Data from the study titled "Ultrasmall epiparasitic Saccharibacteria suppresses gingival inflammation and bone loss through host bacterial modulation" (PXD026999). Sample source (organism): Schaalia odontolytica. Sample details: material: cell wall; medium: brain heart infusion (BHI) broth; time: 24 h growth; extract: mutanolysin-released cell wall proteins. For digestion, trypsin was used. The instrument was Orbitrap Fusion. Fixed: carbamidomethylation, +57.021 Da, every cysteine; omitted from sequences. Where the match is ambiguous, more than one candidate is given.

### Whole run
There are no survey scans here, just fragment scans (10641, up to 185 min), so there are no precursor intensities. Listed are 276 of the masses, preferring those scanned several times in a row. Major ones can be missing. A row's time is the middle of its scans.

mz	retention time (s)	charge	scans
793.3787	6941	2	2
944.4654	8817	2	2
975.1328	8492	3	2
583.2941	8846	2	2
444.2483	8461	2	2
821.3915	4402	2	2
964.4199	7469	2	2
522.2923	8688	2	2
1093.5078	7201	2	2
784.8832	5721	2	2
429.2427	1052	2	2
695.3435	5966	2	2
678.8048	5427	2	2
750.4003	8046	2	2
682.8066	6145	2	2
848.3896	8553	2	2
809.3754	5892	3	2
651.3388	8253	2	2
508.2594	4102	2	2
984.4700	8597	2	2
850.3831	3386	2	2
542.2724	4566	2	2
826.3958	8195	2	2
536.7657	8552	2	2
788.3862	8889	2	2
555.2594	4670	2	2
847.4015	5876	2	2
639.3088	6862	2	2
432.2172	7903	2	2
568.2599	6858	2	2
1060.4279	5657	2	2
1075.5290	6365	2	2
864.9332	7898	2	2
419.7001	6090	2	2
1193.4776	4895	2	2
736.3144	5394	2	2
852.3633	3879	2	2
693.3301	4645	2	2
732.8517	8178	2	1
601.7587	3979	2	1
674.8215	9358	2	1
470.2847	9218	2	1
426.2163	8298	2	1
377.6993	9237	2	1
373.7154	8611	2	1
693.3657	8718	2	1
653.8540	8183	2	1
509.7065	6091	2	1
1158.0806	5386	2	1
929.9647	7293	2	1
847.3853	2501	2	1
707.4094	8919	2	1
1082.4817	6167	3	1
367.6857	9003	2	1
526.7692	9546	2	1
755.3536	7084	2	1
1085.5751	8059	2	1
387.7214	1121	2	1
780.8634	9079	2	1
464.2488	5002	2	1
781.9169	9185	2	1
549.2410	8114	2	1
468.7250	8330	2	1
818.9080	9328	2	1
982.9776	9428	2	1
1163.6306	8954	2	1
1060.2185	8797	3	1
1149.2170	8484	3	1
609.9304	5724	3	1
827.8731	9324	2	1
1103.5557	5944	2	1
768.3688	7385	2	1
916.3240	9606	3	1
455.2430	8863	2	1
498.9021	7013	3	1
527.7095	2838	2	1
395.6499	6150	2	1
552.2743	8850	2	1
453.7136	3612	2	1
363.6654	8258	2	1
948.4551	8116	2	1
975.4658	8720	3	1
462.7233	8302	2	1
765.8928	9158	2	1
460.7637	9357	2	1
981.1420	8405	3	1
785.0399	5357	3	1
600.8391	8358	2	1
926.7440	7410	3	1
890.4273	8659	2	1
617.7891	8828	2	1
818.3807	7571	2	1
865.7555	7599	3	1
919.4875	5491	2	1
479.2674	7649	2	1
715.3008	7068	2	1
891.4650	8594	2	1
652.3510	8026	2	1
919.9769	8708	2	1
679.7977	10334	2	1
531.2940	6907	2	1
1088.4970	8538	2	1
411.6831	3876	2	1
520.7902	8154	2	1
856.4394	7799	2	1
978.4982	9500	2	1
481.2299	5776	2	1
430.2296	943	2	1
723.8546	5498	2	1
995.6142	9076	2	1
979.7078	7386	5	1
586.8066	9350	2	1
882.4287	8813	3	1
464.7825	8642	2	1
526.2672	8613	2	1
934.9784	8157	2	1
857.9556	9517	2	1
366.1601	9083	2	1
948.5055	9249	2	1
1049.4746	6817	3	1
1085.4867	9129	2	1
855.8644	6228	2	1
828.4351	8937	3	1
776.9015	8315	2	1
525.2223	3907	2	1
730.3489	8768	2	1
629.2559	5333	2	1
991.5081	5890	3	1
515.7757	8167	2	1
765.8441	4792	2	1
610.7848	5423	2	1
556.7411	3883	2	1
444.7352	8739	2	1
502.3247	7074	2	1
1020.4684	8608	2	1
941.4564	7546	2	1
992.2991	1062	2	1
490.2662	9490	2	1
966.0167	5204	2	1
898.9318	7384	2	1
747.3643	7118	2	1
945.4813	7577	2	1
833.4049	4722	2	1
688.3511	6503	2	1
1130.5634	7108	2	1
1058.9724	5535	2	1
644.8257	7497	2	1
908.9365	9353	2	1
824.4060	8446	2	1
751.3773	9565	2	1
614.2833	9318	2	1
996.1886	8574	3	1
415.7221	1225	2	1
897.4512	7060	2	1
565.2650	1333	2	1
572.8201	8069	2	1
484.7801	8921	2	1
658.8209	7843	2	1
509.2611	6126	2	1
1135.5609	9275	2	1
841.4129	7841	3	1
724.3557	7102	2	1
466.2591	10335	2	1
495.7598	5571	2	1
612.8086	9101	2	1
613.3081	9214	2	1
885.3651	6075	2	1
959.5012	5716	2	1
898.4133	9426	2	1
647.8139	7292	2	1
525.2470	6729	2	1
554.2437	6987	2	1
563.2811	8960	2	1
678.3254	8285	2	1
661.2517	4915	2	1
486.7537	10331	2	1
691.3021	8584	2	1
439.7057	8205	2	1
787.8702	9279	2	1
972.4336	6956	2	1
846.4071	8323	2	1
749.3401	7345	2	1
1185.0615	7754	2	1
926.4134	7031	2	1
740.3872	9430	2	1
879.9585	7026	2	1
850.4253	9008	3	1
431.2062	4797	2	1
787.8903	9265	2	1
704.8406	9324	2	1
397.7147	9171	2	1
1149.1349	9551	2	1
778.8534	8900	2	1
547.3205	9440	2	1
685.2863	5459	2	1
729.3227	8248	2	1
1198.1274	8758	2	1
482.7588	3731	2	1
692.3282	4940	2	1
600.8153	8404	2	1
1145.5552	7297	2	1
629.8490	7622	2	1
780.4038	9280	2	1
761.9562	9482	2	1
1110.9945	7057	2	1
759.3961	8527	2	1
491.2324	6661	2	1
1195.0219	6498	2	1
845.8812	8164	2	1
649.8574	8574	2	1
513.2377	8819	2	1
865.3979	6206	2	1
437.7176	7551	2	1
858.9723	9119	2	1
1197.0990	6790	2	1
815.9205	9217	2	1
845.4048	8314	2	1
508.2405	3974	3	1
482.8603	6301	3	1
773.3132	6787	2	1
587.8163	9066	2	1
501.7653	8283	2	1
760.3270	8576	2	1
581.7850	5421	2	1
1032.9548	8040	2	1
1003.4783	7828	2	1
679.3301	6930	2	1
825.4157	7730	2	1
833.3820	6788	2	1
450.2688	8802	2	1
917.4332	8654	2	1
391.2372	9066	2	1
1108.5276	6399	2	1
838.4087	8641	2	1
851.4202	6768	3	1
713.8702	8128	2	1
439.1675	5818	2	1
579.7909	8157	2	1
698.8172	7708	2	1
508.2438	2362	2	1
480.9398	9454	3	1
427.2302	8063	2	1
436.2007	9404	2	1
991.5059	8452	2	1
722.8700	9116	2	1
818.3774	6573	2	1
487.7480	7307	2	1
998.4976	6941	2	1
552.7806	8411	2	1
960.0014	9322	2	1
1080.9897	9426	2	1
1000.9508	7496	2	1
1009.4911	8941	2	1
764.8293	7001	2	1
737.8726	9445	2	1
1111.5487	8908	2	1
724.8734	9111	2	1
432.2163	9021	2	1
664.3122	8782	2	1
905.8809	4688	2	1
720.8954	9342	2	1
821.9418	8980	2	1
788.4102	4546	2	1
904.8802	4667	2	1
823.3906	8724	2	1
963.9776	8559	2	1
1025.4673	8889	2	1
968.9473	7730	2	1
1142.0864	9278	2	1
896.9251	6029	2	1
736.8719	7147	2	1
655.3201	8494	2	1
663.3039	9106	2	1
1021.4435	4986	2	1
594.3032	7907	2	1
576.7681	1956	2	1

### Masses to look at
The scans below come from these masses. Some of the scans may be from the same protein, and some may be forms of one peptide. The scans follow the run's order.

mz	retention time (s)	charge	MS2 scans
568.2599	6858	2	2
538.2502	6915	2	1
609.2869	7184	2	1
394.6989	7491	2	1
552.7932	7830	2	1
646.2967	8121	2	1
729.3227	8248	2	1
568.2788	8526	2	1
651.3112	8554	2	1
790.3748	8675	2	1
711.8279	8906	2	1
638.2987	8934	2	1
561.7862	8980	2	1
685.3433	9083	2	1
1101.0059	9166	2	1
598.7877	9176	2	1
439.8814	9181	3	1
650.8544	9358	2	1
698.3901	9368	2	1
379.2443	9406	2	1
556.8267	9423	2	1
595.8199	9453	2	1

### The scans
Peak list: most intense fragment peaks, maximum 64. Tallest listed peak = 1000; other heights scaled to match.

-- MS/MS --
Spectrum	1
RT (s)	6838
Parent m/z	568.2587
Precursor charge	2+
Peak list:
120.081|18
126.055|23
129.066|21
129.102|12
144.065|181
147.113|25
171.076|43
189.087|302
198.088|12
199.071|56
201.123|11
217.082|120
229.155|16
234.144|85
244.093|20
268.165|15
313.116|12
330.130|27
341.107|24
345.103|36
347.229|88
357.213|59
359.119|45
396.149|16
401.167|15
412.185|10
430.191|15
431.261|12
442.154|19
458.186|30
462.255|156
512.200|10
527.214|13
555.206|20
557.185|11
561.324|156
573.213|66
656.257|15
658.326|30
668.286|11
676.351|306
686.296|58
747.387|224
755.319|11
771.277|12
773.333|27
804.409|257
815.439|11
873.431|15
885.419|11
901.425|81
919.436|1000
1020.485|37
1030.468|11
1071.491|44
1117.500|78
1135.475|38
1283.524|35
Proposed sequence: DTN(+0.98)GADVDLSK
Posterior probability: 99%
From: Trigger factor (tig, A0A0V8RSI8)
Explained peaks: y9 919.44; y6 676.35; a2 189.09; y8 804.41; y7 747.39; y4 462.26; y5 561.32; b2 217.08; y3 347.23; y2 234.14; y9-H2O 901.43; b2-H2O 199.07; int. N(+0.98)GAD 359.12; y10 1020.49; int. DVD 330.13; y1 147.11; int. GA 129.07; int. N(+0.98)GA 244.09; b5-H2O 442.15; b7-H2O 656.26; int. ADVD 401.17; y1-H2O 129.10; b8-H2O 771.28; int. LS 201.12; b6-H2O 557.19

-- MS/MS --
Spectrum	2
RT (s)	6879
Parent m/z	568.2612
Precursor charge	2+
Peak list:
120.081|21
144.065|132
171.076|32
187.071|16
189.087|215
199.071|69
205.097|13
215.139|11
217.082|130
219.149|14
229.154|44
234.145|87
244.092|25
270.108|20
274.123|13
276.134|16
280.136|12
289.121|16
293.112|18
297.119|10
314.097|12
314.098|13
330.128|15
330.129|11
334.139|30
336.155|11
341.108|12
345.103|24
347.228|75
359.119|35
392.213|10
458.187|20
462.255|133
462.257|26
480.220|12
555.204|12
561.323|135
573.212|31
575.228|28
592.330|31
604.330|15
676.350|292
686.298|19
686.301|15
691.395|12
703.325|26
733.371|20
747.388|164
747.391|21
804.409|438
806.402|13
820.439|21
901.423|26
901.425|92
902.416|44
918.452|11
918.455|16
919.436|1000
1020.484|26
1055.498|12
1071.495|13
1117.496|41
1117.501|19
Same precursor as scan 1. The peaks in common include that scan's y3, y4, y5, y6, y7, y8, y9 and y10.
Proposed sequence: DTN(+0.98)GADVDLSK
Posterior probability: 99%
From: Trigger factor (tig, A0A0V8RSI8)
Explained peaks: y9 919.44; y8 804.41; y6 676.35; a2 189.09; y7 747.39; y5 561.32; y4 462.26; b2 217.08; y9-H2O 901.43; y2 234.15; y3 347.23; b2-H2O 199.07; y9-NH3 902.42; int. N(+0.98)GAD 359.12; y10 1020.48; int. N(+0.98)GA 244.09; int. AD 187.07; b3-H2O 314.10; int. DVD 330.13

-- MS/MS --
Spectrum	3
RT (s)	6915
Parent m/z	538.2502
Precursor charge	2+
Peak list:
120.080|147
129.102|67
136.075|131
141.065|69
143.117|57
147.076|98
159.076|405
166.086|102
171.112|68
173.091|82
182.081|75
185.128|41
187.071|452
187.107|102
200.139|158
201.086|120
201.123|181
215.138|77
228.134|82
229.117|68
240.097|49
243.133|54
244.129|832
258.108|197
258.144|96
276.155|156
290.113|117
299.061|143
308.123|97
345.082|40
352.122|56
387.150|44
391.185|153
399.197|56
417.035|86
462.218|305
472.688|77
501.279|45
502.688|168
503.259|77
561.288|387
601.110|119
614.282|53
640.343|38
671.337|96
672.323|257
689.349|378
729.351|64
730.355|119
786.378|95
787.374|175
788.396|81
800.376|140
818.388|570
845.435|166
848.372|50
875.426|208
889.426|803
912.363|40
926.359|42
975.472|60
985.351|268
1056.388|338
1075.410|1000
Proposed sequence: DAAEQVADEK
Posterior probability: 99%
From: 50S ribosomal protein L17 (APY09_00895, A0A0V8RY15)
Explained peaks: y8 889.43; y7 818.39; b2 187.07; a2 159.08; y5 561.29; y6 689.35; y4 462.22; y6-NH3 672.32; b3 258.11; int. QV-CO 200.14; y2 276.16; y3 391.19; y7-H2O 800.38; int. AE 201.09; y6-H2O 671.34; y2-H2O 258.14; int. QV 228.13; int. AE-CO 173.09; int. VA 171.11; y1-H2O 129.10; int. VA-CO 143.12; b6 614.28; b3-H2O 240.10; b4 387.15; b9-NH3 912.36

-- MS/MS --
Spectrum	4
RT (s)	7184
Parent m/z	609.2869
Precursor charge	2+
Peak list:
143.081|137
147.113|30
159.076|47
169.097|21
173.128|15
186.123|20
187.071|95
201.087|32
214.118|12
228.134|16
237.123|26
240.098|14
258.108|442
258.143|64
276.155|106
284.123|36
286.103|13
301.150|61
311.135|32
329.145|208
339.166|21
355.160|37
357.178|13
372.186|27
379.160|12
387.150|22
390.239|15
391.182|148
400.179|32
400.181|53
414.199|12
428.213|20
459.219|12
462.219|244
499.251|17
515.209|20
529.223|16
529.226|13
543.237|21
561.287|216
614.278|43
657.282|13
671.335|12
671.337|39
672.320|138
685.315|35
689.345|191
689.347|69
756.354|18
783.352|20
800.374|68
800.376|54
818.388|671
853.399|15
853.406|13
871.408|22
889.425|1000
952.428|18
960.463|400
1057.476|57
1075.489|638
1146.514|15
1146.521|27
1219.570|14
Relative to scan 3, the neutral mass is about 142.07 Da heavier. Shared peaks include scan 3's y2, y3, y4, y5, y6, y7 and y8. Moved by the same mass: scan 3's b2 to 329.15 (b4 here), b3 to 400.18 (b5 here), b4 to 529.23 (b6 here), b6 to 756.35 (b8 here).
Proposed sequence: AADAAEQVADEK
Posterior probability: 99%
From: 50S ribosomal protein L17 (APY09_00895, A0A0V8RY15)
Explained peaks: y8 889.43; y7 818.39; y10 1075.49; b3 258.11; y9 960.46; y4 462.22; y5 561.29; b4 329.15; y3 391.18; y6-NH3 672.32; b2 143.08; y2 276.16; int. AD 187.07; y6 689.35; y2-H2O 258.14; a4 301.15; y10-H2O 1057.48; y7-H2O 800.38; b5 400.18; int. AD-CO 159.08; int. AE 201.09; b4-H2O 311.14; y1 147.11; a5 372.19; y11 1146.52; y8-H2O 871.41; int. DAAE 387.15; int. EQV-H2O 339.17; int. AEQV 428.21; b8 756.35; int. QV 228.13; b3-H2O 240.10; b7 657.28; int. EQV 357.18; b6 529.23; int. QVAD 414.20; y6-H2O 671.34

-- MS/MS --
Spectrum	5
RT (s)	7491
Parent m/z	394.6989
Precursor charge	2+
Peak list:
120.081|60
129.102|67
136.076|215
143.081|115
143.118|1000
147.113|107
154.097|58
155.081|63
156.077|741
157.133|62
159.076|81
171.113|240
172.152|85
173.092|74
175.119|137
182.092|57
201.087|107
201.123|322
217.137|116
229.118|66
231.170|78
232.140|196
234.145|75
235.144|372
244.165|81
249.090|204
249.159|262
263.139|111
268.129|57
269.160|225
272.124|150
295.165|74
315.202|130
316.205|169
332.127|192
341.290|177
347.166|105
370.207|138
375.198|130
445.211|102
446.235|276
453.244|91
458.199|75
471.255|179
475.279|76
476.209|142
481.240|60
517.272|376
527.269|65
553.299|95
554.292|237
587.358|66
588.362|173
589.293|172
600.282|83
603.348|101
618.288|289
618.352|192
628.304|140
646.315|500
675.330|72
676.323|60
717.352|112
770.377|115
Proposed sequence: AAEAAAER
Posterior probability: 95%
From: 50S ribosomal protein L17 (APY09_00895, A0A0V8RY15)
Explained peaks: y6 646.32; y5 517.27; y4 446.24; b3 272.12; y6-H2O 628.30; y1 175.12; y3 375.20; b2 143.08; y7 717.35

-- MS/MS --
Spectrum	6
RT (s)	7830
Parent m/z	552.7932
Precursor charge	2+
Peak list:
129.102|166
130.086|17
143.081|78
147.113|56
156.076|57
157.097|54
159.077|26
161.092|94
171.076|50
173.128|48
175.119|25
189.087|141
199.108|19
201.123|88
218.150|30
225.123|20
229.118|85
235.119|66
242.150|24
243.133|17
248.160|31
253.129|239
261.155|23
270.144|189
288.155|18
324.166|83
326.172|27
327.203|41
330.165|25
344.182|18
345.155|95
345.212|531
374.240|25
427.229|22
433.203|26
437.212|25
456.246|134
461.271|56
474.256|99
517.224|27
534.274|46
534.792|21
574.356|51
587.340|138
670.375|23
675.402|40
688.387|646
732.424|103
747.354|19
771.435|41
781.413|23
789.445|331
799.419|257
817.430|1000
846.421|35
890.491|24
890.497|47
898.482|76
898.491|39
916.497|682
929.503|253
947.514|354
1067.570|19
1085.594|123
Proposed sequence: STVETLEPTK
Posterior probability: 99%
From: Trigger factor (tig, A0A0V8RSI8)
Explained peaks: y7 817.43; y8 916.50; y6 688.39; y3 345.21; y7-H2O 799.42; b3-H2O 270.14; y1-H2O 129.10; b2 189.09; y5 587.34; y4-H2O 456.25; y4 474.26; a2 161.09; int. TV 201.12; int. VE 229.12; y1 147.11; b2-H2O 171.08; int. TV-CO 173.13; y3-H2O 327.20; y8-H2O 898.49; y2 248.16; int. ETL-H2O 326.17; int. TVE 330.17; y6-H2O 670.38; int. LE-H2O 225.12; int. PT 199.11; int. ETL 344.18; b3 288.16; y1-NH3 130.09; int. LE 243.13

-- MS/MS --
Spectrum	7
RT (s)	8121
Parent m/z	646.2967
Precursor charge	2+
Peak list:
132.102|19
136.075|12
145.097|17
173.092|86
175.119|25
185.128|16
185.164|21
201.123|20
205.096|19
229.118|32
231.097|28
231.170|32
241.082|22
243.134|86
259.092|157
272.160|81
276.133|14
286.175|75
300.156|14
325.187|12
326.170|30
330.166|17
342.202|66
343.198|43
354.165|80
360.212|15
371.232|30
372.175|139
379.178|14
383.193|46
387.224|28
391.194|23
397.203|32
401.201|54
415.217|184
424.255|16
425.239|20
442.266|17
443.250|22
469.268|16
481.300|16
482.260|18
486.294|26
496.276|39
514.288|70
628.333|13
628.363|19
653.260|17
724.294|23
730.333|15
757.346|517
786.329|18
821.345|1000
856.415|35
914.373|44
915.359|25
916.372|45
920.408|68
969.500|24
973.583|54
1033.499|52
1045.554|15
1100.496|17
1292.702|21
Proposed sequence: EELVPAM(+15.99)DSER
Posterior probability: 99%
From: 50S ribosomal protein L17 (APY09_00895, A0A0V8RY15)
Explained peaks: y7 821.35; y7-CH4SO 757.35; b2 259.09; b3 372.18; int. EL 243.13; b3-H2O 354.17; y8 920.41; int. ELV 342.20; y9 1033.50; y8-CH4SO 856.42; a2 231.10; y1 175.12; y9-CH4SO 969.50; y6 724.29; y3 391.19; b2-H2O 241.08; y5 653.26

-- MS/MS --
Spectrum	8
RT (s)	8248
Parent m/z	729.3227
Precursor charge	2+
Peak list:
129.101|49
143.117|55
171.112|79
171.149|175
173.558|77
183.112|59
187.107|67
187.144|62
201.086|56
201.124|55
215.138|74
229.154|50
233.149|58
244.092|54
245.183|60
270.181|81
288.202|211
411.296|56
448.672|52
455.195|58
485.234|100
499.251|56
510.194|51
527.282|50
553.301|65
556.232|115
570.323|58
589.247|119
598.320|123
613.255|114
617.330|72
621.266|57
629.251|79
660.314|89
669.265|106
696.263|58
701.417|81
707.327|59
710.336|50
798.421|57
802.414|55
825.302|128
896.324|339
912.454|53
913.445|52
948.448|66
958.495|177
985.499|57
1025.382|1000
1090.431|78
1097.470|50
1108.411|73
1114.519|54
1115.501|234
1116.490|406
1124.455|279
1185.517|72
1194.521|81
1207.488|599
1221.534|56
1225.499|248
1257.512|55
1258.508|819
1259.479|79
Proposed sequence: GGEHEGEEAEVTIT
Posterior probability: 75%
Alternative assignments: GGEHEGEEAEVTLT (confidence 25%)
The sequence fits with Ile and with Leu.
From: Trigger factor (tig, A0A0V8RSI8)
Explained peaks for the leading candidate: b10 1025.38; b12-H2O 1207.49; b9 896.32; b11 1124.46; b12 1225.50; b8 825.30; b12++ 613.26; y2-H2O 215.14; y9 948.45; b7 696.26; y2 233.15; b3 244.09; b9++ 448.67; b5 510.19

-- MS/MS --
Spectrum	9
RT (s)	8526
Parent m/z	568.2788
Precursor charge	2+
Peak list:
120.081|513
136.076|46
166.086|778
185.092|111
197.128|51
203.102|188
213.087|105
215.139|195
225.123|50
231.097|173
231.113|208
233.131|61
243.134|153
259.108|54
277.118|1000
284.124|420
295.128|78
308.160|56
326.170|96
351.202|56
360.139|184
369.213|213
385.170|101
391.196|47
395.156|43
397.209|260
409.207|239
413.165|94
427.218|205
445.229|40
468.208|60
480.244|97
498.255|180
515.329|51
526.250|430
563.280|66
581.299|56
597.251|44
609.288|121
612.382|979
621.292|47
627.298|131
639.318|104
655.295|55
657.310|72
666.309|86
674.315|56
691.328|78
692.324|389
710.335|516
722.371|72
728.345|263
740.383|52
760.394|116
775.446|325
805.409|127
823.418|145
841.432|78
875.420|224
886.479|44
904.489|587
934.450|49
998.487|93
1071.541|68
Proposed sequence: M(+15.99)LDGQDTALR
Posterior probability: 30%
From: Trigger factor (tig, A0A0V8RSI8), if the peptide is right
Explained peaks: y8 875.42; y7 760.39; a2 233.13; b2-CH4SO 197.13

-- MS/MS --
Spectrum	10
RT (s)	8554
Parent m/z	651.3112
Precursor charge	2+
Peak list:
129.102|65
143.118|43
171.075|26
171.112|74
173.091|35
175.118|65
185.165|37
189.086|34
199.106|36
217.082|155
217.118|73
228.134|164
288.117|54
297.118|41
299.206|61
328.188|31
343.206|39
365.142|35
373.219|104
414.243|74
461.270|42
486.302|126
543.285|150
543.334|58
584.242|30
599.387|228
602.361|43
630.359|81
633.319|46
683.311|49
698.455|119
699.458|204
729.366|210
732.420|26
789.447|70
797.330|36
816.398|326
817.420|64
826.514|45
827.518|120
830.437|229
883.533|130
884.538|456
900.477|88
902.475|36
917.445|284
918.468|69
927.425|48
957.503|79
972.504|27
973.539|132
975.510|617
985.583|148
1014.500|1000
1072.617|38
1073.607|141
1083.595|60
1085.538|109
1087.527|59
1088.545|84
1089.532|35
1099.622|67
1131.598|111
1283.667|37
Proposed sequence: TDAPTSWEAAPR
Posterior probability: 99%
From: Isopentenyl-diphosphate delta-isomerase (APY09_03340, A0A0V8RZG0)
Explained peaks: y9 1014.50; y7 816.40; y8 917.45; y6 729.37; b2 217.08; y5 543.29; y10 1085.54; y4 414.24; y1 175.12; b3 288.12; y3 343.21; a2 189.09

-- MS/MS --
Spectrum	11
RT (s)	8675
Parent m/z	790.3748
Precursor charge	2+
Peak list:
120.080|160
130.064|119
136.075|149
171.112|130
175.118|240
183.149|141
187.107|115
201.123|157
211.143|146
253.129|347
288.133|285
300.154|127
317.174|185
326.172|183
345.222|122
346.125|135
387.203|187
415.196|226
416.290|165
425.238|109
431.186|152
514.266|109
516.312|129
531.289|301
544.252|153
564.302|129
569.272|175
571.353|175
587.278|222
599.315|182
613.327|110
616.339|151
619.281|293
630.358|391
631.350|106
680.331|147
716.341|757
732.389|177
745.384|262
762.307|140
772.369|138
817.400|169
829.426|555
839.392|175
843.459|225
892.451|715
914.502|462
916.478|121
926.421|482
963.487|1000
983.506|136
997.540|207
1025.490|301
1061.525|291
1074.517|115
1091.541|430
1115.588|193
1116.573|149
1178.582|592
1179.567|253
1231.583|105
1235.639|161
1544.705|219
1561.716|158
Proposed sequence: TN(+0.98)GQSQAFEEALGAR
Posterior probability: 90%
From: DNA 3'-5' helicase (APY09_09825, A0A0V8RQM6)
Explained peaks: y9 963.49; y8 892.45; y11 1178.58; y10 1091.54; y7 745.38; y1 175.12; y6-NH3 599.32; immonium F 120.08; y6 616.34; y10-NH3 1074.52

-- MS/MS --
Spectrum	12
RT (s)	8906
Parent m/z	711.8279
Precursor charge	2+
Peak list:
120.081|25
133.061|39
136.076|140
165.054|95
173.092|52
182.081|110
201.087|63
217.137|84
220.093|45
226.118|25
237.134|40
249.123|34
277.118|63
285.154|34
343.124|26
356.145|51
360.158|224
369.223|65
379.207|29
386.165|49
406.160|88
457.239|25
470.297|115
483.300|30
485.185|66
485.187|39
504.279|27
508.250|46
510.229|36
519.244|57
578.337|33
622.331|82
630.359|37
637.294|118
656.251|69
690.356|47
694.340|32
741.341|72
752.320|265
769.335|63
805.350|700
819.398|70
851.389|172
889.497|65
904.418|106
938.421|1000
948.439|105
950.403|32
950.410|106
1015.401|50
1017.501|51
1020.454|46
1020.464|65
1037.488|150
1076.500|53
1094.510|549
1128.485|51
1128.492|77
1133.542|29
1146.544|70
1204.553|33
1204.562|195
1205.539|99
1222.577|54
Proposed sequence: FEELVPAMDSER
Posterior probability: 45%
From: 50S ribosomal protein L17 (APY09_00895, A0A0V8RY15), if the peptide is right
Explained peaks: y7 805.35; y8 904.42; b3 406.16; y10 1146.54; b2 277.12; b4 519.24; y9 1017.50; a2 249.12; immonium F 120.08

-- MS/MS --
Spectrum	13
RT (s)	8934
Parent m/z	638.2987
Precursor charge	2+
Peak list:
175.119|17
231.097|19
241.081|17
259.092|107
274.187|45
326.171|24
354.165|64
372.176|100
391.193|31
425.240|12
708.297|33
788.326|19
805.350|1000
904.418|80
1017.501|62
Against scan 7, this peptide measures about 16.00 Da lighter. Shared peaks include scan 7's b2, b3, y1 and y3. Shifted by that mass: scan 7's y6 to 708.30, y7 to 805.35, y8 to 904.42, y9 to 1017.50.
Proposed sequence: EELVPAMDSER
Posterior probability: 99%
From: 50S ribosomal protein L17 (APY09_00895, A0A0V8RY15)
Explained peaks: y7 805.35; b2 259.09; b3 372.18; y8 904.42; b3-H2O 354.17; y9 1017.50; y6 708.30; y3 391.19; a2 231.10; y7-NH3 788.33; y1 175.12; b2-H2O 241.08

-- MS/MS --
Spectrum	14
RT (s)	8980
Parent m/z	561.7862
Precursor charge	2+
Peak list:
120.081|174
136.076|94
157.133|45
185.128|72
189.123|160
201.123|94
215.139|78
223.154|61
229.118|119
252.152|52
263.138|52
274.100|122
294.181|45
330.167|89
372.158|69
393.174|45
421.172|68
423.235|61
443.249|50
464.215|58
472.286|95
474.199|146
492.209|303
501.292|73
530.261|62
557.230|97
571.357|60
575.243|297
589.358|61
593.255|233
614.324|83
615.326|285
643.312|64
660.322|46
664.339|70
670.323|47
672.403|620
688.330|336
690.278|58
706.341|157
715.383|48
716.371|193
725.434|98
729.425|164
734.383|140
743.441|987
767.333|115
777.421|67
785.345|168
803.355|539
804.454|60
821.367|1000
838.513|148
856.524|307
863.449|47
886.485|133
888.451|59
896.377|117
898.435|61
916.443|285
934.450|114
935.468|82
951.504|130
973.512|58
Proposed sequence: TGDFATIDLVA
Posterior probability: 99%
From: Trigger factor (tig, A0A0V8RSI8)
Explained peaks: b8 821.37; b8-H2O 803.36; b7-H2O 688.33; b5 492.21; b6-H2O 575.24; b9-H2O 916.44; b6 593.26; immonium F 120.08; y2 189.12; b7 706.34; b5-H2O 474.20; b3 274.10; b9 934.45; int. TID 330.17; b4 421.17; a5 464.22; int. TIDL 443.25; a4 393.17

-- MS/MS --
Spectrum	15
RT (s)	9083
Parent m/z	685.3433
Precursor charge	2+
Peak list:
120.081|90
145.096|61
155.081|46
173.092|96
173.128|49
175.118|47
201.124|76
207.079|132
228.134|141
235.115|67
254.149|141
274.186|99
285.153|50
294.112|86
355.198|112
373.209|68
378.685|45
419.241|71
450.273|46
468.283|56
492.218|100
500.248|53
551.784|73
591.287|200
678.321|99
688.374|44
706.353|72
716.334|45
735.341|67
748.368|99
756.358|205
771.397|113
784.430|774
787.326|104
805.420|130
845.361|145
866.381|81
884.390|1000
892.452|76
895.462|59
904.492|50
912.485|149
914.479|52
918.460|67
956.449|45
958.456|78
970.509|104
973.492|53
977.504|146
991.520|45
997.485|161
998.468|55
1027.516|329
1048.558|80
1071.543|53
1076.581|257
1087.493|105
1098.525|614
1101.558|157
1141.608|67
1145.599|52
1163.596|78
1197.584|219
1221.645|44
Proposed sequence: ATVTLPHAGEVSGM
Posterior probability: 99%
From: Isopentenyl-diphosphate delta-isomerase (APY09_03340, A0A0V8RZG0)
Explained peaks: y9 884.39; y11 1098.53; b11 1076.58; y12 1197.58; int. PHAGEV 591.29; y10 997.49; b10 977.50; b3-H2O 254.15; y2 207.08; b4-H2O 355.20; y8 787.33; int. PHAGE 492.22; b2 173.09; y3 294.11; y9-H2O 866.38; b12 1163.60; int. TV 201.12; int. LPHA 419.24; b4 373.21; a2 145.10; b5-H2O 468.28; b12-H2O 1145.60; int. TV-CO 173.13; b2-H2O 155.08

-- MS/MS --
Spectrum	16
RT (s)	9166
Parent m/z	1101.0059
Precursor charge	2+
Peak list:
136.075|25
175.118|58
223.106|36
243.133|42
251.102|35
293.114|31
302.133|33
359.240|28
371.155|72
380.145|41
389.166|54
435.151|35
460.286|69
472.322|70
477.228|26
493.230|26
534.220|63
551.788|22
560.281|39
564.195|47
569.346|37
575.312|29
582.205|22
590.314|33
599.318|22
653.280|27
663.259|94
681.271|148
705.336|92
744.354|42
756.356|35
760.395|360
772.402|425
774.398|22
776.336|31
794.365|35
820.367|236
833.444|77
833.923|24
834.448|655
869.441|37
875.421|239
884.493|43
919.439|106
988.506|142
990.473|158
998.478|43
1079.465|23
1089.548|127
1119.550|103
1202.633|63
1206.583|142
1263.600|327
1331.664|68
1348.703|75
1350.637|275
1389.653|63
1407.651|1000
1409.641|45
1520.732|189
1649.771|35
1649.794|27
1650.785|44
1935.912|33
Proposed sequence: SDVSYEIGSGSMLDGQDTALR
Posterior probability: 99%
From: Trigger factor (tig, A0A0V8RSI8)
Explained peaks: y14 1407.65; y7 760.40; y12 1263.60; y13 1350.64; y8 875.42; y15 1520.73; b6 681.27; y11 1206.58; y9 988.51; y10 1119.55; b6-H2O 663.26; b4-H2O 371.16; y4 460.29; b5-H2O 534.22; y14-H2O 1389.65; y1 175.12; b4 389.17; y16 iso1 1650.79; int. EI 243.13; int. SYE 380.15; y10++ 560.28; int. SY-CO 223.11; int. SY 251.10; y16 1649.77; b7 794.37; b3 302.13; int. YE 293.11; b7-H2O 776.34; y5 575.31; y3 359.24; a6 653.28; int. SYEI 493.23; immonium Y 136.08

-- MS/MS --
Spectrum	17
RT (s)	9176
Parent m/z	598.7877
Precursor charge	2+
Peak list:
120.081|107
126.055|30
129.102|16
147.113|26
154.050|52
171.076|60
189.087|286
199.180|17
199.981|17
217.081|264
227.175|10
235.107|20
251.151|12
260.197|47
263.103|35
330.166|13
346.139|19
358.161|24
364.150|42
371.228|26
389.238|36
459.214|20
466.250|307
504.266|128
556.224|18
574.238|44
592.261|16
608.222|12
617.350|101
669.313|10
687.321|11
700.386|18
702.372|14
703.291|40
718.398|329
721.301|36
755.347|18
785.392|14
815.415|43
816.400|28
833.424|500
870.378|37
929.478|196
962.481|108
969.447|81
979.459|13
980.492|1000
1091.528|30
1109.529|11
Proposed sequence: SEFDTIDELK
Posterior probability: 99%
From: Trigger factor (tig, A0A0V8RSI8)
Explained peaks: y8 980.49; y7 833.42; y6 718.40; a2 189.09; b2 217.08; y4 504.27; y8-H2O 962.48; immonium F 120.08; y5 617.35; y2 260.20; y7-H2O 815.42; b3 364.15; y3 389.24; int. FD 263.10; y9-H2O 1091.53; y7-NH3 816.40; y1 147.11; y3-H2O 371.23; int. IDE 358.16; int. FD-CO 235.11; b3-H2O 346.14; y6-H2O 700.39; y1-H2O 129.10; int. DTI 330.17; y9 1109.53

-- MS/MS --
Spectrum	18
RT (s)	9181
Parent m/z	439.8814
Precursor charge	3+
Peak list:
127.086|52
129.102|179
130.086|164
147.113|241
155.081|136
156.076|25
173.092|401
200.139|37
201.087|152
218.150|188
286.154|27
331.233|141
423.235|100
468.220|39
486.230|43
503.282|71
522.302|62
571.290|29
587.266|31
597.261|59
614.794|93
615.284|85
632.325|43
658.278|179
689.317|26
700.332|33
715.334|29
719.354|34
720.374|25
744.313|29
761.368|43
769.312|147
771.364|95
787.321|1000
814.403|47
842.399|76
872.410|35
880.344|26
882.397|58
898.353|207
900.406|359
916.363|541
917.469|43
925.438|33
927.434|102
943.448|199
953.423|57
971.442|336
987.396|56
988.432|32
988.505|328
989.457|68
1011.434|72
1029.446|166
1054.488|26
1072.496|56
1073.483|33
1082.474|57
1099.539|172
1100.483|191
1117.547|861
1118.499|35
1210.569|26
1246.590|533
Proposed sequence: AEEAREEGDLAK
Posterior probability: 99%
From: 50S ribosomal protein L17 (APY09_00895, A0A0V8RY15)
Explained peaks: y10 1117.55; y11 1246.59; a2 173.09; y9 988.51; y1 147.11; b10 1100.48; y2 218.15; y1-H2O 129.10; y10-H2O 1099.54; y1-NH3 130.09; b2 201.09; y3 331.23; y11-H2O++ 614.79; y11-NH3++ 615.28; y5 503.28; b10-H2O 1082.47; a10 1072.50; b9 987.40; y7 761.37; y8 917.47; int. EEAR 486.23; y6 632.33; y2-H2O 200.14

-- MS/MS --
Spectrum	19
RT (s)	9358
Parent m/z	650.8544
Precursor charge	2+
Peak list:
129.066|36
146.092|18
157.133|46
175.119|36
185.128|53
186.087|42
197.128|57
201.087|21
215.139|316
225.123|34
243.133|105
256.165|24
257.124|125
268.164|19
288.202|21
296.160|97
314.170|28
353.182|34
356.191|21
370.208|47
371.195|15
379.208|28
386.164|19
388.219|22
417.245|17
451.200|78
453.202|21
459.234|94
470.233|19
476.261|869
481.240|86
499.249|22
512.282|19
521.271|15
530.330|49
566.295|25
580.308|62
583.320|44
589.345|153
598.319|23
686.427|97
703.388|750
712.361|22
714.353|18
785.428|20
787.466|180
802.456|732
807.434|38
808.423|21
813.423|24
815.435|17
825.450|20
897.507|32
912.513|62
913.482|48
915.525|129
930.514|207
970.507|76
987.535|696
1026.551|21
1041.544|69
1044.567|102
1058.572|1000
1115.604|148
Proposed sequence: EIAGQVNIPGFR
Posterior probability: 99%
From: Trigger factor (tig, A0A0V8RSI8)
Explained peaks: y10 1058.57; y4 476.26; y6 703.39; y7 802.46; y9 987.54; a2 215.14; y8 930.51; y5 589.35; int. AGQ 257.12; b2 243.13; b3-H2O 296.16; y4-NH3 459.23; b5-H2O 481.24; y9-NH3 970.51; y10-NH3 1041.54; b6-H2O 580.31; int. IA 185.13; y8-NH3 913.48; int. IAGQ 370.21; int. IA-CO 157.13; int. GQ 186.09; b8-H2O 807.43; y1 175.12; int. AG 129.07; b4-H2O 353.18; b2-H2O 225.12; y3 379.21; b3 314.17; b6 598.32; b5 499.25; b7 712.36; int. AGQV 356.19; b8-NH3 808.42; b8 825.45; y7-NH3 785.43; int. IPG 268.16; b4 371.20; y10-NH3++ 521.27

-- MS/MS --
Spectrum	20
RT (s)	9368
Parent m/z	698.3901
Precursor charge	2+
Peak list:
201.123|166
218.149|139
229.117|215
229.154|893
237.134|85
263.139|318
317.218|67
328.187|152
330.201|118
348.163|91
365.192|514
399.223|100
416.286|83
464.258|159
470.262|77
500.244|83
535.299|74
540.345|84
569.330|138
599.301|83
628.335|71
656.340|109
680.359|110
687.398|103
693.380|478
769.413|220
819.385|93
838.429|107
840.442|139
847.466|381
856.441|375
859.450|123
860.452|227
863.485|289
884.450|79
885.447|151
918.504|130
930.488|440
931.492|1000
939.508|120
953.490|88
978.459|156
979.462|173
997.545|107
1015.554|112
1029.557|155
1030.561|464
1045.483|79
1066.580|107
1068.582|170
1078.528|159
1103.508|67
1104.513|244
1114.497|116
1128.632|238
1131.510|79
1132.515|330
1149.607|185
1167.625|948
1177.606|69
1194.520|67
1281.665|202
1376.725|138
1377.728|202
Proposed sequence: DLVAAEKEPITPL
Posterior probability: 99%
From: Isopentenyl-diphosphate delta-isomerase (APY09_03340, A0A0V8RZG0)
Explained peaks: b11 1167.63; y2 229.15; b8 856.44; b2 229.12; b11-H2O 1149.61; y10 1068.58; a2 201.12; b3 328.19; y3 330.20; y9 997.55; b10 1066.58; b8-H2O 838.43; b4 399.22; b9 953.49; y5 540.35; b6 599.30; b5 470.26

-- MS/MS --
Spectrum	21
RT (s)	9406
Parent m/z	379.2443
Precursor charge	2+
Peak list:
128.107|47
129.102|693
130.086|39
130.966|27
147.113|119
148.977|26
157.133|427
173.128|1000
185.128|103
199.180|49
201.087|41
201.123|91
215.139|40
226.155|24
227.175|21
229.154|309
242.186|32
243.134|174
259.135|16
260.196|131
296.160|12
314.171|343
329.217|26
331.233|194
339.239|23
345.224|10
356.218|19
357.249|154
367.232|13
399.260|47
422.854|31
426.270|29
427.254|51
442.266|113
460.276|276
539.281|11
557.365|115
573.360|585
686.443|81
Proposed sequence: ALIEALK
Posterior probability: 95%
From: Trigger factor (tig, A0A0V8RSI8)
Explained peaks: y1-H2O 129.10; y5 573.36; a2 157.13; int. IEA 314.17; y4 460.28; y3 331.23; y2 260.20; y1 147.11; y4-H2O 442.27; b2 185.13; y6 686.44; b4 427.25; a4 399.26; y1-NH3 130.09; y2-H2O 242.19; int. LIE 356.22; int. IEA-H2O 296.16

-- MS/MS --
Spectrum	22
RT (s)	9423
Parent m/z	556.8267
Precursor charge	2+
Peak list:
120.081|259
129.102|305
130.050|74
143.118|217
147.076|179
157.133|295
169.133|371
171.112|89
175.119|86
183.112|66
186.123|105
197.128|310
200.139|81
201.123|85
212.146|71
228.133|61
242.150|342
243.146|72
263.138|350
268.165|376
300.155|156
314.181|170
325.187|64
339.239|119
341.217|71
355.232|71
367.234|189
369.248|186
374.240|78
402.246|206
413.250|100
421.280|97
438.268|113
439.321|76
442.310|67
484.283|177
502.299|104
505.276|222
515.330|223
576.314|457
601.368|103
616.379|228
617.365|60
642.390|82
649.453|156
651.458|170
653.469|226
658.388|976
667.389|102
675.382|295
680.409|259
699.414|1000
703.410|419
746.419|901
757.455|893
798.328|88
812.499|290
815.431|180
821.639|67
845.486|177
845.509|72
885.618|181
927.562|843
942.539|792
Proposed sequence: GIPVAVAGGKPF
Posterior probability: 99%
From: DNA 3'-5' helicase (APY09_09825, A0A0V8RQM6)
Explained peaks: y8 746.42; y10 942.54; y6 576.31; b3 268.17; y2 263.14; int. AVA 242.15; y7 675.38; immonium F 120.08; y5 505.28; a2 143.12; b4 367.23; y9 845.49; int. AGGK 314.18; a4 339.24; b5 438.27; b2 171.11; int. GGK 243.15; int. VAVA 341.22; int. VAG 228.13

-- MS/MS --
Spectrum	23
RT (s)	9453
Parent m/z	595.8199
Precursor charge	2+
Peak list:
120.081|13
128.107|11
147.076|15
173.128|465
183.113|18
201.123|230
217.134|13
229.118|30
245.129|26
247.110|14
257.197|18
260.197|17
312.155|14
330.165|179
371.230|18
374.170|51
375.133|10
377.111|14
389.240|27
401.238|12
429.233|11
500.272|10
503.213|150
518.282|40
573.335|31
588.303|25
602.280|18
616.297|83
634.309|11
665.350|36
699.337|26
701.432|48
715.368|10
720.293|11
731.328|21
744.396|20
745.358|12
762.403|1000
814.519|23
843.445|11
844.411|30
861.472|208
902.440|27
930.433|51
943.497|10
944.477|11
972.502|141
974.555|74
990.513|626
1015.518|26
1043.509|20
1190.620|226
Proposed sequence: TVEVPFEELK
Posterior probability: 99%
From: Trigger factor (tig, A0A0V8RSI8)
Explained peaks: y6 762.40; y8 990.51; a2 173.13; b2 201.12; y7 861.47; b3 330.17; int. PFEE 503.21; y8-H2O 972.50; int. PFEEL 616.30; int. PFE 374.17; y4 518.28; y5 665.35; int. VE 229.12; y3 389.24; int. PF 245.13; y6-H2O 744.40; y3-H2O 371.23; b2-H2O 183.11; y2 260.20; b3-H2O 312.16; int. PF-CO 217.13; immonium F 120.08; a4 401.24; b4 429.23; y4-H2O 500.27

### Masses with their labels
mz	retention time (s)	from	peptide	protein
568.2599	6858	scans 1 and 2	DTN(+0.98)GADVDLSK	tig
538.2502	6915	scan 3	DAAEQVADEK	50S ribosomal protein L17 (A0A0V8RY15)
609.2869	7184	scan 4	AADAAEQVADEK	50S ribosomal protein L17 (A0A0V8RY15)
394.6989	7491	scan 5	AAEAAAER	50S ribosomal protein L17 (A0A0V8RY15)
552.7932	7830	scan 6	STVETLEPTK	tig
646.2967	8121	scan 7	EELVPAM(+15.99)DSER	50S ribosomal protein L17 (A0A0V8RY15)
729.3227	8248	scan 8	GGEHEGEEAEVTIT (I or L uncertain)	tig
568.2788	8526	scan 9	M(+15.99)LDGQDTALR (only a guess)	tig, if the peptide is right
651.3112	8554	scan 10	TDAPTSWEAAPR	Isopentenyl-diphosphate delta-isomerase (A0A0V8RZG0)
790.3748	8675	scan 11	TN(+0.98)GQSQAFEEALGAR	DNA 3'-5' helicase (A0A0V8RQM6)
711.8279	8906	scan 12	FEELVPAMDSER (only a guess)	50S ribosomal protein L17 (A0A0V8RY15), if the peptide is right
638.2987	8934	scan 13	EELVPAMDSER	50S ribosomal protein L17 (A0A0V8RY15)
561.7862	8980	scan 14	TGDFATIDLVA	tig
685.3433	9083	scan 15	ATVTLPHAGEVSGM	Isopentenyl-diphosphate delta-isomerase (A0A0V8RZG0)
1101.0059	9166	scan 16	SDVSYEIGSGSMLDGQDTALR	tig
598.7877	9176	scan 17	SEFDTIDELK	tig
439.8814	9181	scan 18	AEEAREEGDLAK	50S ribosomal protein L17 (A0A0V8RY15)
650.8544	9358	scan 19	EIAGQVNIPGFR	tig
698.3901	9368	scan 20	DLVAAEKEPITPL	Isopentenyl-diphosphate delta-isomerase (A0A0V8RZG0)
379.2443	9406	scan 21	ALIEALK	tig
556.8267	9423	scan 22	GIPVAVAGGKPF	DNA 3'-5' helicase (A0A0V8RQM6)
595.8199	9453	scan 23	TVEVPFEELK	tig

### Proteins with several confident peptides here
- Scans 1, 2, 6, 8, 14, 16, 17, 19, 21 and 23: 9 peptides of Trigger factor (tig, A0A0V8RSI8). These scans cover residues 3-12, 16-25, 34-45, 167-177, 188-208, 224-237, 258-267, 394-400 and 406-416 of its 439 residues. Scan 9 may belong here too.
- Scans 3, 4, 5, 7, 13 and 18: 5 peptides of 50S ribosomal protein L17 (APY09_00895, A0A0V8RY15). These scans cover residues 81-91, 145-164 and 178-189 of its 189 residues. Scan 12 may belong here too.
- Scans 10, 15 and 20: 3 peptides of Isopentenyl-diphosphate delta-isomerase (APY09_03340, A0A0V8RZG0). These scans cover residues 242-255, 379-391 and 449-460 of its 588 residues.
- Scans 11 and 22: 2 peptides of DNA 3'-5' helicase (APY09_09825, A0A0V8RQM6). These scans cover residues 364-390 of its 674 residues.